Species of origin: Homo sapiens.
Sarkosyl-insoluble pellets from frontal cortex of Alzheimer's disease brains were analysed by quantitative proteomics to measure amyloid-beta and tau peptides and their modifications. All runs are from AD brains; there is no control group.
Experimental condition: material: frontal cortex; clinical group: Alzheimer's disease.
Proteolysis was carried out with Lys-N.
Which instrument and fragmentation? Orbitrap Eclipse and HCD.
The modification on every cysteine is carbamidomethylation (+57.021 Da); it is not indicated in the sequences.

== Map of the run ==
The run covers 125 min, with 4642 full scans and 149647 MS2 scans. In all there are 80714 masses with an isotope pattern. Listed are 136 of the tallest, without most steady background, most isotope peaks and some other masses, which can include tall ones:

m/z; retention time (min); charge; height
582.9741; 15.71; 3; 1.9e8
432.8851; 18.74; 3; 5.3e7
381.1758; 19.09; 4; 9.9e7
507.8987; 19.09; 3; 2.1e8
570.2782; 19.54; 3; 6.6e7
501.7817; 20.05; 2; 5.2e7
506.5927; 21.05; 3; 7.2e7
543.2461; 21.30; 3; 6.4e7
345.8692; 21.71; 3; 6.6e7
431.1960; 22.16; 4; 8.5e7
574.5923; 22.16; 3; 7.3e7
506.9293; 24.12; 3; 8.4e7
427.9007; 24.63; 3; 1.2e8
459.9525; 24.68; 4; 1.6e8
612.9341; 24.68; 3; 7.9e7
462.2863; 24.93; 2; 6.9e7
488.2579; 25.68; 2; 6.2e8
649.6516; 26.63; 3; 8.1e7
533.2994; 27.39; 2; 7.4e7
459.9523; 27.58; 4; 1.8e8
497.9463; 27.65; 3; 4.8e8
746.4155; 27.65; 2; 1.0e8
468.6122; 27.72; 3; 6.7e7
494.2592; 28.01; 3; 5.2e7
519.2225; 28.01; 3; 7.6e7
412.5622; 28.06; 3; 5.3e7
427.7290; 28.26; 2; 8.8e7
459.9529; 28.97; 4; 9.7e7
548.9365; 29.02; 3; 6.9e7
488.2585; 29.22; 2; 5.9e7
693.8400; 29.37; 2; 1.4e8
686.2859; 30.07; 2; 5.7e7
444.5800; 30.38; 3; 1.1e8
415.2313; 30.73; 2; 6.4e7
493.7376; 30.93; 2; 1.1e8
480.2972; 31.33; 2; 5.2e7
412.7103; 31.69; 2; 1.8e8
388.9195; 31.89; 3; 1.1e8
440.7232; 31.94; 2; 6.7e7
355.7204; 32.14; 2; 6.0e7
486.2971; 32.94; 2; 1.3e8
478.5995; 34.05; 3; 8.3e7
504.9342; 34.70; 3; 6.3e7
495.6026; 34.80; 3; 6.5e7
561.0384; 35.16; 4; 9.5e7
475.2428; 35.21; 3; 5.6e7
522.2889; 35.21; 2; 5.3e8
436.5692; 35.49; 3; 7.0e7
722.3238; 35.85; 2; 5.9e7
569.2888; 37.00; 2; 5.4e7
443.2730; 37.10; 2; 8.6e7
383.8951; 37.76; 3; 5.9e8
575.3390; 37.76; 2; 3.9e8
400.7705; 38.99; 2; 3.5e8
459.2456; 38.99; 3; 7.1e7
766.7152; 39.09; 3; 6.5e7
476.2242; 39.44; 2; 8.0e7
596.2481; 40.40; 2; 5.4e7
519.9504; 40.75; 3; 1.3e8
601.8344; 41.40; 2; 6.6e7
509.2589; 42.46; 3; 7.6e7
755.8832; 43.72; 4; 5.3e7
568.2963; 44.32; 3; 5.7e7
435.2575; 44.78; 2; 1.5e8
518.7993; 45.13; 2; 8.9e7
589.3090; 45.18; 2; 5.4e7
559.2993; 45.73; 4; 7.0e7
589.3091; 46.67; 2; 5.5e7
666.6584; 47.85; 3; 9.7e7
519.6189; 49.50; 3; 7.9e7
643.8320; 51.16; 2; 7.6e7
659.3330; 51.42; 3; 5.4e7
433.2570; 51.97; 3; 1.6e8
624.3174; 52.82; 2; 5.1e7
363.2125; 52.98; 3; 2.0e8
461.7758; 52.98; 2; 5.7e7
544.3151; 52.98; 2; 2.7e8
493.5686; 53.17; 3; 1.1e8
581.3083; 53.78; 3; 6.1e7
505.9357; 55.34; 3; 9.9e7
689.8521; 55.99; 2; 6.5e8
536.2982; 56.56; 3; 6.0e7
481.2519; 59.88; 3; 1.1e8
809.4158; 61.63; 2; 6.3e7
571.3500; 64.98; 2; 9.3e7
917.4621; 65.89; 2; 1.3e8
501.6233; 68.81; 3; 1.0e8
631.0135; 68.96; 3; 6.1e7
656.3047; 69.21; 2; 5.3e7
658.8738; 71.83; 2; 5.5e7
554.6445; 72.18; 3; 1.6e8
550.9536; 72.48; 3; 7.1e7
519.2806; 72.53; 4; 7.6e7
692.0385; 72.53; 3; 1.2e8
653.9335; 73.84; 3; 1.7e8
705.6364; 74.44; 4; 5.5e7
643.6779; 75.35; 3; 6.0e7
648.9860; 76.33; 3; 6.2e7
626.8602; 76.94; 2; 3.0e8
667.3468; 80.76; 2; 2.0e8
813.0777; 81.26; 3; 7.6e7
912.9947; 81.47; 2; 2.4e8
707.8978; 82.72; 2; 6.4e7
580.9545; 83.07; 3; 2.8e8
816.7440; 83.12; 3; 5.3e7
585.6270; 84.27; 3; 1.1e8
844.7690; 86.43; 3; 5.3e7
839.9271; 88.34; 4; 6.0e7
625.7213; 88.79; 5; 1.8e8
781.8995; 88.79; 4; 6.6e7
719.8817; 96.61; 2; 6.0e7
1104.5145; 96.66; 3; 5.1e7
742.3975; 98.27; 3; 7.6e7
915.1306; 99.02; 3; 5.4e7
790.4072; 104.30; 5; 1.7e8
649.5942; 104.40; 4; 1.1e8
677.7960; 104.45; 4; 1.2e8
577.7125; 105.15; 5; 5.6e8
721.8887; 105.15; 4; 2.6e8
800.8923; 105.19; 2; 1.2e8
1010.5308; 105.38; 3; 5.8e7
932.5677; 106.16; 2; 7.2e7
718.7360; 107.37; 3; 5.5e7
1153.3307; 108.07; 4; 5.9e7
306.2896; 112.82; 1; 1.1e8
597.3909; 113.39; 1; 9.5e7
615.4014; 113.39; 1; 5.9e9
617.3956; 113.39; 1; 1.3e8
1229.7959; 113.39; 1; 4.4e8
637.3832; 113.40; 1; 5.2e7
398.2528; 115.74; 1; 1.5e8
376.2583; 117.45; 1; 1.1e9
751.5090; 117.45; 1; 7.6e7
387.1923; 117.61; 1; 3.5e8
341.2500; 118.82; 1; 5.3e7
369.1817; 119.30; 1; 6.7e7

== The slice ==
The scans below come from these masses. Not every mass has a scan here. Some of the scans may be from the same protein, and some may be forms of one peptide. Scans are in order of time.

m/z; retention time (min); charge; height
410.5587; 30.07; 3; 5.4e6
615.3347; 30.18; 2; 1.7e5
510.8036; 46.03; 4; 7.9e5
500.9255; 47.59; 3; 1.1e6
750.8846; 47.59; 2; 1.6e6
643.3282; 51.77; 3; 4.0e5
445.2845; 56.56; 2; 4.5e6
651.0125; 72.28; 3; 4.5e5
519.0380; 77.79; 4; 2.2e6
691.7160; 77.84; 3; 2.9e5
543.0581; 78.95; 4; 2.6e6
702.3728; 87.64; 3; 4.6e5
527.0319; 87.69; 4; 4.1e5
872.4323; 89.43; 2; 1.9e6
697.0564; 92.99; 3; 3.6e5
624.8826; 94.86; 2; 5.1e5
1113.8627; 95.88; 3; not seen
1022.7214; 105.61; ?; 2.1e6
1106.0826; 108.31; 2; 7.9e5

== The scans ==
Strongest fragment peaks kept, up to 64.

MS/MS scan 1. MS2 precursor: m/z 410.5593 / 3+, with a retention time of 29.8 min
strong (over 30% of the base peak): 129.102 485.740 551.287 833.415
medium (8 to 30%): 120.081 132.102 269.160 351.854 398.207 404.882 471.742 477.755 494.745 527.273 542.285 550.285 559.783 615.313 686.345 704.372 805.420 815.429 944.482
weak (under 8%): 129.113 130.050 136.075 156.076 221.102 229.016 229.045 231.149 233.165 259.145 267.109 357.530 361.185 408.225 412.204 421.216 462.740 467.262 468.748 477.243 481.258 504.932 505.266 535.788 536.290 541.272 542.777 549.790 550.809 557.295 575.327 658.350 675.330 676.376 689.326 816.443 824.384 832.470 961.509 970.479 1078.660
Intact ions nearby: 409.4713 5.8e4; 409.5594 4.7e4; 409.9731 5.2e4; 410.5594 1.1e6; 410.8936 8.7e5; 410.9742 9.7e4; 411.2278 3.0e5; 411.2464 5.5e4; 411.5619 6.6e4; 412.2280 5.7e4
ID: KFLRASEEHL
Confidence in the match: very strong
Protein: Isoform 3 of Nucleoside diphosphate kinase B (NME2, P22392-2) (or a close relative)
Peaks accounted for:
120.081	immonium F
129.113	immonium R
132.102	y1+
259.145	b2-NH3+
267.109	EH internal
269.160	y2+
398.207	y3+
404.882	prec-NH3+++
408.225	b7-NH3++
412.204	y7-H2O++
421.216	y7++
468.748	y8-H2O++
477.755	y8++
481.258	b8++
541.272	b9-NH3++
542.285	y9-H2O++
542.777	y9-NH3++
549.790	b9++
551.287	y9++
815.429	b7-NH3+
824.384	y7-NH3+
832.470	b7+
944.482	b8-NH3+
961.509	b8+

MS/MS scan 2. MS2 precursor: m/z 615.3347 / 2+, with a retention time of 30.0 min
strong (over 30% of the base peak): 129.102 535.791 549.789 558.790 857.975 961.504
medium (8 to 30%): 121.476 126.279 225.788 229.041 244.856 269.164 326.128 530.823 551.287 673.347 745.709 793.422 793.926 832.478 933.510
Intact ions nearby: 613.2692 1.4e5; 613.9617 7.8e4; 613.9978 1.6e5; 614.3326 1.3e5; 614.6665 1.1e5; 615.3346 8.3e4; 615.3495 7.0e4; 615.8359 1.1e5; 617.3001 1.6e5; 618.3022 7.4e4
Same neutral mass as scan 1, in a different charge state and at about the same time. Shared peaks include that scan's b7+, b8+, b9++, y2+ and y9++.
ID: KFLRASEEHL
Confidence in the match: strong
Protein: Isoform 3 of Nucleoside diphosphate kinase B (NME2, P22392-2) (or a close relative)
Peaks accounted for:
269.164	y2+
549.789	b9++
551.287	y9++
832.478	b7+
961.504	b8+

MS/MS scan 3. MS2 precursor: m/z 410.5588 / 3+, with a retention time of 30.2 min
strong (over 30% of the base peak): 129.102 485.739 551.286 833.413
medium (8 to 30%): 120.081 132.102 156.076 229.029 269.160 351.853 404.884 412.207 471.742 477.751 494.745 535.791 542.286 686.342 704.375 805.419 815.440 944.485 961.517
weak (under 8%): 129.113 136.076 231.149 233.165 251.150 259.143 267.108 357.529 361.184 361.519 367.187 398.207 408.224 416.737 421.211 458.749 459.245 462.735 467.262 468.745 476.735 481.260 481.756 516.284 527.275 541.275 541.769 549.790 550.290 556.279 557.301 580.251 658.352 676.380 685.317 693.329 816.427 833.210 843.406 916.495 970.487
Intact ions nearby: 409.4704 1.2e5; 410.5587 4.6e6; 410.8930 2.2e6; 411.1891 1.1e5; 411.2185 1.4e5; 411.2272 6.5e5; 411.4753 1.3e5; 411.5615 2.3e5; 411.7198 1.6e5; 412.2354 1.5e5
Same neutral mass as scan 2, in a different charge state and at about the same time. The peaks in common include that scan's b8+, b9++, y2+ and y9++.
ID: KFLRASEEHL
Confidence in the match: very strong
Protein: Isoform 3 of Nucleoside diphosphate kinase B (NME2, P22392-2) (or a close relative)
Peaks accounted for:
120.081	immonium F
129.113	immonium R
132.102	y1+
251.150	y2-H2O+
259.143	b2-NH3+
267.108	EH internal
269.160	y2+
398.207	y3+
404.884	prec-NH3+++
408.224	b7-NH3++
412.207	y7-H2O++
416.737	b7++
421.211	y7++
468.745	y8-H2O++
477.751	y8++
481.260	b8++
541.275	b9-NH3++
542.286	y9-H2O++
549.790	b9++
550.290	b9++ isotope
551.286	y9++
685.317	y6+
815.440	b7-NH3+
944.485	b8-NH3+
961.517	b8+

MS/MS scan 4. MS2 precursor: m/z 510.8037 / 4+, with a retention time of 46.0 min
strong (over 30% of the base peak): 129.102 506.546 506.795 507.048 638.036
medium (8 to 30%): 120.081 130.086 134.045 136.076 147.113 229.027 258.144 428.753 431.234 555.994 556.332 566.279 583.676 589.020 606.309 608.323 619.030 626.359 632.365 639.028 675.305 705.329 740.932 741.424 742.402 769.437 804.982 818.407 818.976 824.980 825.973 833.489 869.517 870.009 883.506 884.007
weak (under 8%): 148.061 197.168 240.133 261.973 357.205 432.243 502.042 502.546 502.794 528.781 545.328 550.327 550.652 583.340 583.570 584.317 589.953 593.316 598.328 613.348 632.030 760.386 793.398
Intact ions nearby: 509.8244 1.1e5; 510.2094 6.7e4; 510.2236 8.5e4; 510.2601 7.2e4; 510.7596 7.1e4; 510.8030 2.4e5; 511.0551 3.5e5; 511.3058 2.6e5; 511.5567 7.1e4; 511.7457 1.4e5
ID: KGSTAVGVRGRDIVVLGVEK
Confidence in the match: very strong
Protein: Proteasome subunit alpha type-7 (PSMA7, O14818)
Peaks accounted for:
129.102	y1-H2O+
130.086	y1-NH3+
147.113	y1+
258.144	y2-H2O+
357.205	b11+++
428.753	b9++
432.243	y4+
506.546	prec-NH3++++
506.795	prec-NH3++++ isotope
507.048	prec-NH3++++ 2nd isotope
545.328	y5+
555.994	b17+++
556.332	y16+++
584.317	b12-NH3++
589.020	b18+++
619.030	y18+++
632.030	b19+++
632.365	b19+++ isotope
638.036	y19+++
804.982	b16++
824.980	b17-NH3++
833.489	b17++

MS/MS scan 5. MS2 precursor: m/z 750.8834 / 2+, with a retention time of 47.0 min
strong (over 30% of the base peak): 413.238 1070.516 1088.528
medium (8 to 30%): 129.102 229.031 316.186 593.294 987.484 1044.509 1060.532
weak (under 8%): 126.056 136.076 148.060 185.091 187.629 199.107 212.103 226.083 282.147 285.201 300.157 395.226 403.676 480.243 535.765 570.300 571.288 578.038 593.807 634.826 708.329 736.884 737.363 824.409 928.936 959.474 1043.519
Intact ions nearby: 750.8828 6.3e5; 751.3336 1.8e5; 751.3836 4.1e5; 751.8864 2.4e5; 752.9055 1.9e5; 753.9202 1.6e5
ID: KRPNPCAYTPPSL
Confidence in the match: strong
Protein: Protein phosphatase 1 regulatory subunit 1B (PPP1R1B, Q9UD71)
Peaks accounted for:
136.076	immonium Y
185.091	PS internal
199.107	TP internal
212.103	PN internal
282.147	PPS internal
285.201	b2+
316.186	y3+
395.226	y4-H2O+
413.238	y4+
535.765	b9-H2O++
593.294	b10++
824.409	b7+
987.484	b8+
1060.532	a9+
1070.516	b9-H2O+
1088.528	b9+

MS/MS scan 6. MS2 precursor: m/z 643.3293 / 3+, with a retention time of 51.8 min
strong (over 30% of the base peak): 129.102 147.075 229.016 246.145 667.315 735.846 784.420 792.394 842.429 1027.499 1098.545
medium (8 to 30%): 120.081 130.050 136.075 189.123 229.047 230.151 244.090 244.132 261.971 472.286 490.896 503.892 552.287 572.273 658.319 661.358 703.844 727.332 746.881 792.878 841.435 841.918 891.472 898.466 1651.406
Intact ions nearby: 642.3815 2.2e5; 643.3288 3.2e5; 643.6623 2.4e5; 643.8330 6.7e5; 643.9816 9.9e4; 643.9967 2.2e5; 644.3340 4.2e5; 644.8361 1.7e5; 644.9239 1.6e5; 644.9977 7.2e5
ID: KLM(+15.99)LPDTCRSDHIVVQ
Confidence in the match: strong
Protein: AP-3 complex subunit beta-2 (AP3B2, Q13367)
Peaks accounted for:
130.050	y1-NH3+
147.075	y1+
246.145	y2+
658.319	b11-H2O++
667.315	b11++
727.332	b12-NH3++
735.846	b12++
792.394	b13++
841.918	b14++
891.472	b15++

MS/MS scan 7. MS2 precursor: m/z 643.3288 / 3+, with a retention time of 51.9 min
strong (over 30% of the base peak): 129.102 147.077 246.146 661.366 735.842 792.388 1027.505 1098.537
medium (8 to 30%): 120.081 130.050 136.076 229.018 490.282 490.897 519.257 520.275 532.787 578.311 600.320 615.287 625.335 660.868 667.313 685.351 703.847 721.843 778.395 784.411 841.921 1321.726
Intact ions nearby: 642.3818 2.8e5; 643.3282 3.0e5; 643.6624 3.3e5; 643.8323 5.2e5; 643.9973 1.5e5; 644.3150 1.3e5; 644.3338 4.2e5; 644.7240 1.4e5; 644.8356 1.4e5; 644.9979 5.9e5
The same precursor as scan 6 and at about the same time. The peaks in common include that scan's b11++, b12++, b13++, b14++, y1+ and y2+.
ID: KLM(+15.99)LPDTCRSDHIVVQ
Confidence in the match: strong
Protein: AP-3 complex subunit beta-2 (AP3B2, Q13367)
Peaks accounted for:
130.050	y1-NH3+
147.077	y1+
246.146	y2+
667.313	b11++
735.842	b12++
792.388	b13++
841.921	b14++

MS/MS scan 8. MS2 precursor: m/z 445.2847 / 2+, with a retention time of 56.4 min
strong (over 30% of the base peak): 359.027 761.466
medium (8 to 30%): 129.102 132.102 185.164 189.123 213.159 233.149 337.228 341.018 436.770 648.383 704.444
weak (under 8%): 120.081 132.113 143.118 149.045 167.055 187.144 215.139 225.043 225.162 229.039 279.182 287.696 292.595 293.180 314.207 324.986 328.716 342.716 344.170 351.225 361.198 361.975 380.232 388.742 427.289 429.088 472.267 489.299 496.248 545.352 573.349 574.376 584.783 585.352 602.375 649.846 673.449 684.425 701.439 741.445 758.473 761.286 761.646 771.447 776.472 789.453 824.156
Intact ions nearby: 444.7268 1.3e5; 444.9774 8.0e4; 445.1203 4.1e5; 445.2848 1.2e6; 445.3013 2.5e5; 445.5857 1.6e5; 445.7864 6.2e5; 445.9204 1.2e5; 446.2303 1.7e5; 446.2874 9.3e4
ID: KGFRLVGL
Confidence in the match: very strong
Protein: Isoform 3 of Nucleoside diphosphate kinase B (NME2, P22392-2) (or a close relative)
Peaks accounted for:
120.081	immonium F
132.102	y1+
185.164	LV-CO internal
189.123	y2+
213.159	LV internal
293.180	b5-NH3++
342.716	b6-NH3++
351.225	b6++
361.198	GFR internal
436.770	prec-NH3++
472.267	b4-NH3+
489.299	b4+
585.352	b5-NH3+
602.375	b5+
673.449	a6+
684.425	b6-NH3+
701.439	b6+
704.444	y6+
741.445	b7-NH3+
758.473	b7+
761.466	y7+

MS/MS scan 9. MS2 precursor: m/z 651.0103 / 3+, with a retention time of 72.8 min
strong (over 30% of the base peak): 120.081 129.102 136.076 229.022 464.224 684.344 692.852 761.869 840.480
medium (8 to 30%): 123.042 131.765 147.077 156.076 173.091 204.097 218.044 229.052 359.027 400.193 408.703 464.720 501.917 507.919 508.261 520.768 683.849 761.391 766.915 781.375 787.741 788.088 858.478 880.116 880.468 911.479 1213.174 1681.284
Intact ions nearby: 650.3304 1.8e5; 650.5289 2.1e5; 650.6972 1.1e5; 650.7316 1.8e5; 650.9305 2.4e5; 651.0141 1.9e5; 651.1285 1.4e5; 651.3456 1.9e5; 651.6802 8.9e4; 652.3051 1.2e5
ID: KDRDHFQLGSLSHLLNA
Confidence in the match: strong
Protein: AP-3 complex subunit beta-2 (AP3B2, Q13367)
Peaks accounted for:
120.081	immonium F
204.097	y2+
400.193	b6++
464.224	b7++
520.768	b8++
683.849	b12-H2O++
684.344	b12-NH3++
692.852	b12++
761.391	b13++
781.375	b6-H2O+
911.479	y9+

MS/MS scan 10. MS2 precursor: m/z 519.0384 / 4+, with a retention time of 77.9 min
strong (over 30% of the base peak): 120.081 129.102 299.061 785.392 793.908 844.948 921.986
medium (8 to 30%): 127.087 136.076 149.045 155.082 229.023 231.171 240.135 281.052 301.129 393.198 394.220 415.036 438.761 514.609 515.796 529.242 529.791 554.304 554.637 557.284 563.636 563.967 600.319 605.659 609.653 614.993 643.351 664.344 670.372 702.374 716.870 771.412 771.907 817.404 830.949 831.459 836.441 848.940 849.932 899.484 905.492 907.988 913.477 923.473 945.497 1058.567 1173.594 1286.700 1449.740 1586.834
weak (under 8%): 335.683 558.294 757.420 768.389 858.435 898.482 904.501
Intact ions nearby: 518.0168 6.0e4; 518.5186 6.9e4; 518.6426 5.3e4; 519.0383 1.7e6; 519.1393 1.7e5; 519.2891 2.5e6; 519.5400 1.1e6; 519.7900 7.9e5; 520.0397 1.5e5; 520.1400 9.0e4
ID: KQHYIDLKDRPFFPGLV
Confidence in the match: very strong
Protein: Isoform 3 of Nucleoside diphosphate kinase B (NME2, P22392-2) (or a close relative)
Peaks accounted for:
120.081	b2-H2O++
127.087	PG-CO internal
136.076	immonium Y
155.082	PG internal
231.171	y2+
240.135	b2-NH3+
301.129	HY internal
335.683	b5++
393.198	b6++
394.220	b3+
514.609	b12+++
529.242	HYID internal
557.284	b4+
563.636	b13+++
563.967	b13+++ isotope
614.993	b15+++
670.372	b5+
771.412	b12++
771.907	b12++ isotope
785.392	b6+
831.459	y14-H2O++
836.441	b13-NH3++
844.948	b13++
898.482	b7+
913.477	b15-NH3++
921.986	b15++

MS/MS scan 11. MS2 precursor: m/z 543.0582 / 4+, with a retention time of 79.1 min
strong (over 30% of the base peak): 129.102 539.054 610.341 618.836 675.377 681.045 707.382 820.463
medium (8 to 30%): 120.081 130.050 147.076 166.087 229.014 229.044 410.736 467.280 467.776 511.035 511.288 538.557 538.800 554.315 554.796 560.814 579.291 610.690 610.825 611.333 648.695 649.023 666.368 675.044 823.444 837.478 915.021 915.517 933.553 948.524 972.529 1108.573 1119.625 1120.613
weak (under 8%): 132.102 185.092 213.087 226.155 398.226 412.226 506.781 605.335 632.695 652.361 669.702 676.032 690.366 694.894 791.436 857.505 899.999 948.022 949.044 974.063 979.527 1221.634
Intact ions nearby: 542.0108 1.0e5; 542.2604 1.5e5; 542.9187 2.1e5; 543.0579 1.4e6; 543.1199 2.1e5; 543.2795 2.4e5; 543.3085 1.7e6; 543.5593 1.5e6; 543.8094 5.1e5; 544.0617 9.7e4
ID: KPDGVQRGLVGEIIKRFEQ
Confidence in the match: very strong
Protein: Isoform 3 of Nucleoside diphosphate kinase B (NME2, P22392-2) (or a close relative)
Peaks accounted for:
120.081	immonium F
130.050	y1-NH3+
147.076	y1+
185.092	PD-CO internal
213.087	PD internal
226.155	b2+
410.736	y6++
467.280	y7++
511.035	y18++++
511.288	y18++++ isotope
538.557	prec-H2O++++
538.800	prec-NH3++++
539.054	prec-NH3++++ isotope
554.315	b11++
579.291	y4+
610.341	y16+++
618.836	b12++
648.695	y17+++
666.368	b13-H2O++
675.044	b18+++
675.377	b13++
681.045	y18+++
690.366	y5-NH3+
694.894	y12++
707.382	y5+
820.463	y6+
915.021	y16++
915.517	y16++ isotope
933.553	y7+
972.529	y17++
1119.625	y9+

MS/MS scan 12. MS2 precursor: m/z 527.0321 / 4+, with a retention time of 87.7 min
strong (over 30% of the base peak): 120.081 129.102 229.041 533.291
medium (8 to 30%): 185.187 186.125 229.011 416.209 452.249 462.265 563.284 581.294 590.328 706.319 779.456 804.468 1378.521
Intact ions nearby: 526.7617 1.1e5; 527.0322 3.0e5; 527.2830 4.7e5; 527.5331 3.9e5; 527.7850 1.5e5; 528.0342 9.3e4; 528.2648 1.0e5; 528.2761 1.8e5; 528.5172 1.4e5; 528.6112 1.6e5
ID: KKFLDTAFNLQAFEGKTF
Confidence in the match: strong
Protein: 2-oxoglutarate dehydrogenase-like, mitochondrial (OGDHL, Q9ULD0)
Peaks accounted for:
120.081	immonium F
129.102	b2++
186.125	GK internal
452.249	y4+
533.291	b9++
563.284	y5-H2O+
581.294	y5+
804.468	b7+

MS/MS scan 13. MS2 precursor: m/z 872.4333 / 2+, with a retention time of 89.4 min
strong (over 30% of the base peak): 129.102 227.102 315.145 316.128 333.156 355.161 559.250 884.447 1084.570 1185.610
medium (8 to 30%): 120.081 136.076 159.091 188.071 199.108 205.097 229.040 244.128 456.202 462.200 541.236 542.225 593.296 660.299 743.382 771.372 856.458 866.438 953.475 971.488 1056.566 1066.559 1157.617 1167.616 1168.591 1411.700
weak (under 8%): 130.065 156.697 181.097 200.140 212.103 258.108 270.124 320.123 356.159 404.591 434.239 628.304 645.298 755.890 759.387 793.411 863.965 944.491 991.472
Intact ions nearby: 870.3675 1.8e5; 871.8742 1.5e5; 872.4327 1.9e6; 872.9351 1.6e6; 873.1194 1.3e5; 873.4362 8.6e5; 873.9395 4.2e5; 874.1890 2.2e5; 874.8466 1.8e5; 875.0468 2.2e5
ID: KYAASSYLSLTPEQW
Confidence in the match: very strong
Protein: Immunoglobulin lambda constant 2 (IGLC2, P0DOY2) (or a close relative)
Peaks accounted for:
136.076	immonium Y
159.091	immonium W
181.097	TP-H2O internal
199.108	TP internal
205.097	y1+
227.102	PE internal
258.108	EQ internal
315.145	y2-H2O+
316.128	y2-NH3+
333.156	y2+
355.161	PEQ internal
434.239	b4+
462.200	y3+
541.236	y4-H2O+
542.225	y4-NH3+
559.250	y4+
660.299	y5+
771.372	b7+
856.458	a8+
866.438	b8-H2O+
884.447	b8+
953.475	b9-H2O+
971.488	b9+
1056.566	a10+
1066.559	b10-H2O+
1084.570	b10+
1157.617	a11+
1167.616	b11-H2O+
1168.591	b11-NH3+
1185.610	b11+
1411.700	b13+

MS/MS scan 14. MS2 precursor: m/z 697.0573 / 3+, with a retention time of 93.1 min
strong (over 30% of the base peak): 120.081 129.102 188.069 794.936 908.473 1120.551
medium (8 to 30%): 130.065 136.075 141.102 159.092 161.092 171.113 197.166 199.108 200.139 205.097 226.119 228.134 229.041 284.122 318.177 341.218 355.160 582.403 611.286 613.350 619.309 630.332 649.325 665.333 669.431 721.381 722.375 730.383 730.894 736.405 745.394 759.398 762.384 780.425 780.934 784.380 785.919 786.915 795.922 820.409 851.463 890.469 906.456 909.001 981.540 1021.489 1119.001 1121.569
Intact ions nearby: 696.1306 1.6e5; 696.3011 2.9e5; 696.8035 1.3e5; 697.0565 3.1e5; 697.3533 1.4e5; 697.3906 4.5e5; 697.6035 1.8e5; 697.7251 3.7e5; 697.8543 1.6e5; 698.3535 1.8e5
ID: KSFTAEEDIVKLQVINLAA
Confidence in the match: strong
Protein: AP-3 complex subunit beta-2 (AP3B2, Q13367)
Peaks accounted for:
120.081	immonium F
161.092	y2+
199.108	b2-NH3+
341.218	LQV internal
736.405	b13-H2O++
745.394	b13++
785.919	b14-H2O++
794.936	b14++
851.463	b15++
1021.489	b9+
1120.551	b10+

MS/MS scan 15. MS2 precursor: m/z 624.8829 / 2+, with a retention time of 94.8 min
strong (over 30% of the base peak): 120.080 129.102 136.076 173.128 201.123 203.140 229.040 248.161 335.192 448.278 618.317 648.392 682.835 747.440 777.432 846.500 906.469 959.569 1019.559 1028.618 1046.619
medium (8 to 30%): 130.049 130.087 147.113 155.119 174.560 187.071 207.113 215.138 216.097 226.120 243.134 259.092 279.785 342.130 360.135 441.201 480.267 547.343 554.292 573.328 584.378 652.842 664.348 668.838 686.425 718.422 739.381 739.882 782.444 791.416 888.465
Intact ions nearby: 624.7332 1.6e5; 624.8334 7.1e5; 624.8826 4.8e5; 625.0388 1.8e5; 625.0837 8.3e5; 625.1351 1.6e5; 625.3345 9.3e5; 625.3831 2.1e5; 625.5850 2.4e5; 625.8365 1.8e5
ID: KLLTQYVLSLA
Confidence in the match: strong
Protein: AP-3 complex subunit beta-2 (AP3B2, Q13367)
Peaks accounted for:
136.076	immonium Y
203.140	y2+
584.378	b5+
747.440	b6+
846.500	b7+
1028.618	b9-H2O+
1046.619	b9+
Probable second peptide in the scan: KKTSQIGESFEEILEETVISTK/4 at m/z 624.83, with y1+ 147.113, y2+ 248.161, y3+ 335.192, y4+ 448.278, y5+ 547.343, y6+ 648.392, y7+ 777.432, y9+ 1019.559

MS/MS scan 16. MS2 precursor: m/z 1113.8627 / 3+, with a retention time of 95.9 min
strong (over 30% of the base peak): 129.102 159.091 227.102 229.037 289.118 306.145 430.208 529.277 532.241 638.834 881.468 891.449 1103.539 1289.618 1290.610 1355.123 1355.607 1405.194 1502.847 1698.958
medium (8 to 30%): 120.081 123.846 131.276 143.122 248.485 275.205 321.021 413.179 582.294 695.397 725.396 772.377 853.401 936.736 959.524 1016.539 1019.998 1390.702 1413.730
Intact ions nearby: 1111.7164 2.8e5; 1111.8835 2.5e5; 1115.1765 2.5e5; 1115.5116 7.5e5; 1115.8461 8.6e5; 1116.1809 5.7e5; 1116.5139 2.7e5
ID: KATGYQELPDWPEEAPDPSVRNVEVPEWT
Confidence in the match: strong
Protein: AP-3 complex subunit beta-2 (AP3B2, Q13367)
Peaks accounted for:
159.091	immonium W
306.145	y2+
413.179	WPE internal
532.241	y4+
891.449	b8+
1103.539	b10+
1289.618	b11+
1290.610	b23++

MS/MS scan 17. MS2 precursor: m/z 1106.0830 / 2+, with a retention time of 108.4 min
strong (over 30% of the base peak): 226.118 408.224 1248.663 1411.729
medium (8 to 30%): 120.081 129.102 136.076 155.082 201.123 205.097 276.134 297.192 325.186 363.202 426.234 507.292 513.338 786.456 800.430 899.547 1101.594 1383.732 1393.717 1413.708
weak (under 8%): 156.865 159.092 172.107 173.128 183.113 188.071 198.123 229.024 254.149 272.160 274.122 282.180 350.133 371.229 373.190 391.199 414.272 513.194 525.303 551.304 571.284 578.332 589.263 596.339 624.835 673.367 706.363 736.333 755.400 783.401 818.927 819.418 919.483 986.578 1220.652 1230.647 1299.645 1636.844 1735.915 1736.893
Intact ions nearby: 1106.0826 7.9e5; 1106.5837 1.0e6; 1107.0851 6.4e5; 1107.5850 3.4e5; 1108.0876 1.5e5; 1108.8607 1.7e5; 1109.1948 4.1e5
ID: KATLVCLISDFYPGAVTVAW
Confidence in the match: very strong
Protein: Immunoglobulin lambda constant 2 (IGLC2, P0DOY2) (or a close relative)
Peaks accounted for:
120.081	immonium F
136.076	immonium Y
155.082	PG internal
159.092	immonium W
173.128	IS-CO internal
183.113	b2-NH3+
201.123	IS internal
205.097	y1+
226.118	PGA internal
254.149	AVT-H2O internal
272.160	AVT internal
274.122	CL internal
276.134	y2+
325.186	PGAV internal
350.133	SDF internal
371.229	AVTV internal
373.190	LVC internal
414.272	b4+
426.234	PGAVT internal
513.338	b5+
525.303	PGAVTV internal
551.304	b10++
624.835	b11++
673.367	b6+
706.363	b12++
783.401	b14++
786.456	b7+
800.430	y8+
818.927	b15++
899.547	b8+
986.578	b9+
1101.594	b10+
1230.647	b11-H2O+
1248.663	b11+
1383.732	a12+
1393.717	b12-H2O+
1411.729	b12+
1636.844	b15+
1735.915	b16+

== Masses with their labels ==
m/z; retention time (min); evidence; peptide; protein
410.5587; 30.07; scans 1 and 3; KFLRASEEHL; NME2 (or a close relative)
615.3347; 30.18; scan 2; KFLRASEEHL; NME2 (or a close relative)
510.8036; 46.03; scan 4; KGSTAVGVRGRDIVVLGVEK; PSMA7
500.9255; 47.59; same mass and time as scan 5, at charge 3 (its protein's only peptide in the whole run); KRPNPCAYTPPSL; PPP1R1B (rests on one peptide)
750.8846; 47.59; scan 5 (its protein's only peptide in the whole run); KRPNPCAYTPPSL; PPP1R1B (rests on one peptide)
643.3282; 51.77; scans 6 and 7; KLM(+15.99)LPDTCRSDHIVVQ; AP3B2
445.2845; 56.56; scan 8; KGFRLVGL; NME2 (or a close relative)
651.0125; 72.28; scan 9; KDRDHFQLGSLSHLLNA; AP3B2
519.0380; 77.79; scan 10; KQHYIDLKDRPFFPGLV; NME2 (or a close relative)
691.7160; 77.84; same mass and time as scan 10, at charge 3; KQHYIDLKDRPFFPGLV; NME2 (or a close relative)
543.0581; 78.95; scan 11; KPDGVQRGLVGEIIKRFEQ; NME2 (or a close relative)
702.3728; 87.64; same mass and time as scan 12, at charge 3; KKFLDTAFNLQAFEGKTF; OGDHL
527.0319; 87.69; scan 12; KKFLDTAFNLQAFEGKTF; OGDHL
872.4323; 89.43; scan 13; KYAASSYLSLTPEQW; IGLC2 (or a close relative)
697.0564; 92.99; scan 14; KSFTAEEDIVKLQVINLAA; AP3B2
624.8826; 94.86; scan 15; KLLTQYVLSLA; AP3B2
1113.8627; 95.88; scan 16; KATGYQELPDWPEEAPDPSVRNVEVPEWT; AP3B2
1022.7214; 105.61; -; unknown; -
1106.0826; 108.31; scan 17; KATLVCLISDFYPGAVTVAW; IGLC2 (or a close relative)

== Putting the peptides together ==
- Scans 1, 2, 3, 8, 10 and 11: 4 peptides of Isoform 3 of Nucleoside diphosphate kinase B (NME2, P22392-2). These scans cover residues 12-38 and 154-180 of its 267 residues. Each could also come from a close relative.
- Scans 6, 7, 9, 14, 15 and 16: 5 peptides of AP-3 complex subunit beta-2 (AP3B2, Q13367). These scans cover residues 528-546, 557-567, 617-662 and 998-1013 of its 1082 residues.
- Scans 13 and 17: 2 peptides of Immunoglobulin lambda constant 2 (IGLC2, P0DOY2). These scans cover residues 23-42 and 65-79 of its 106 residues. Each could also come from a close relative.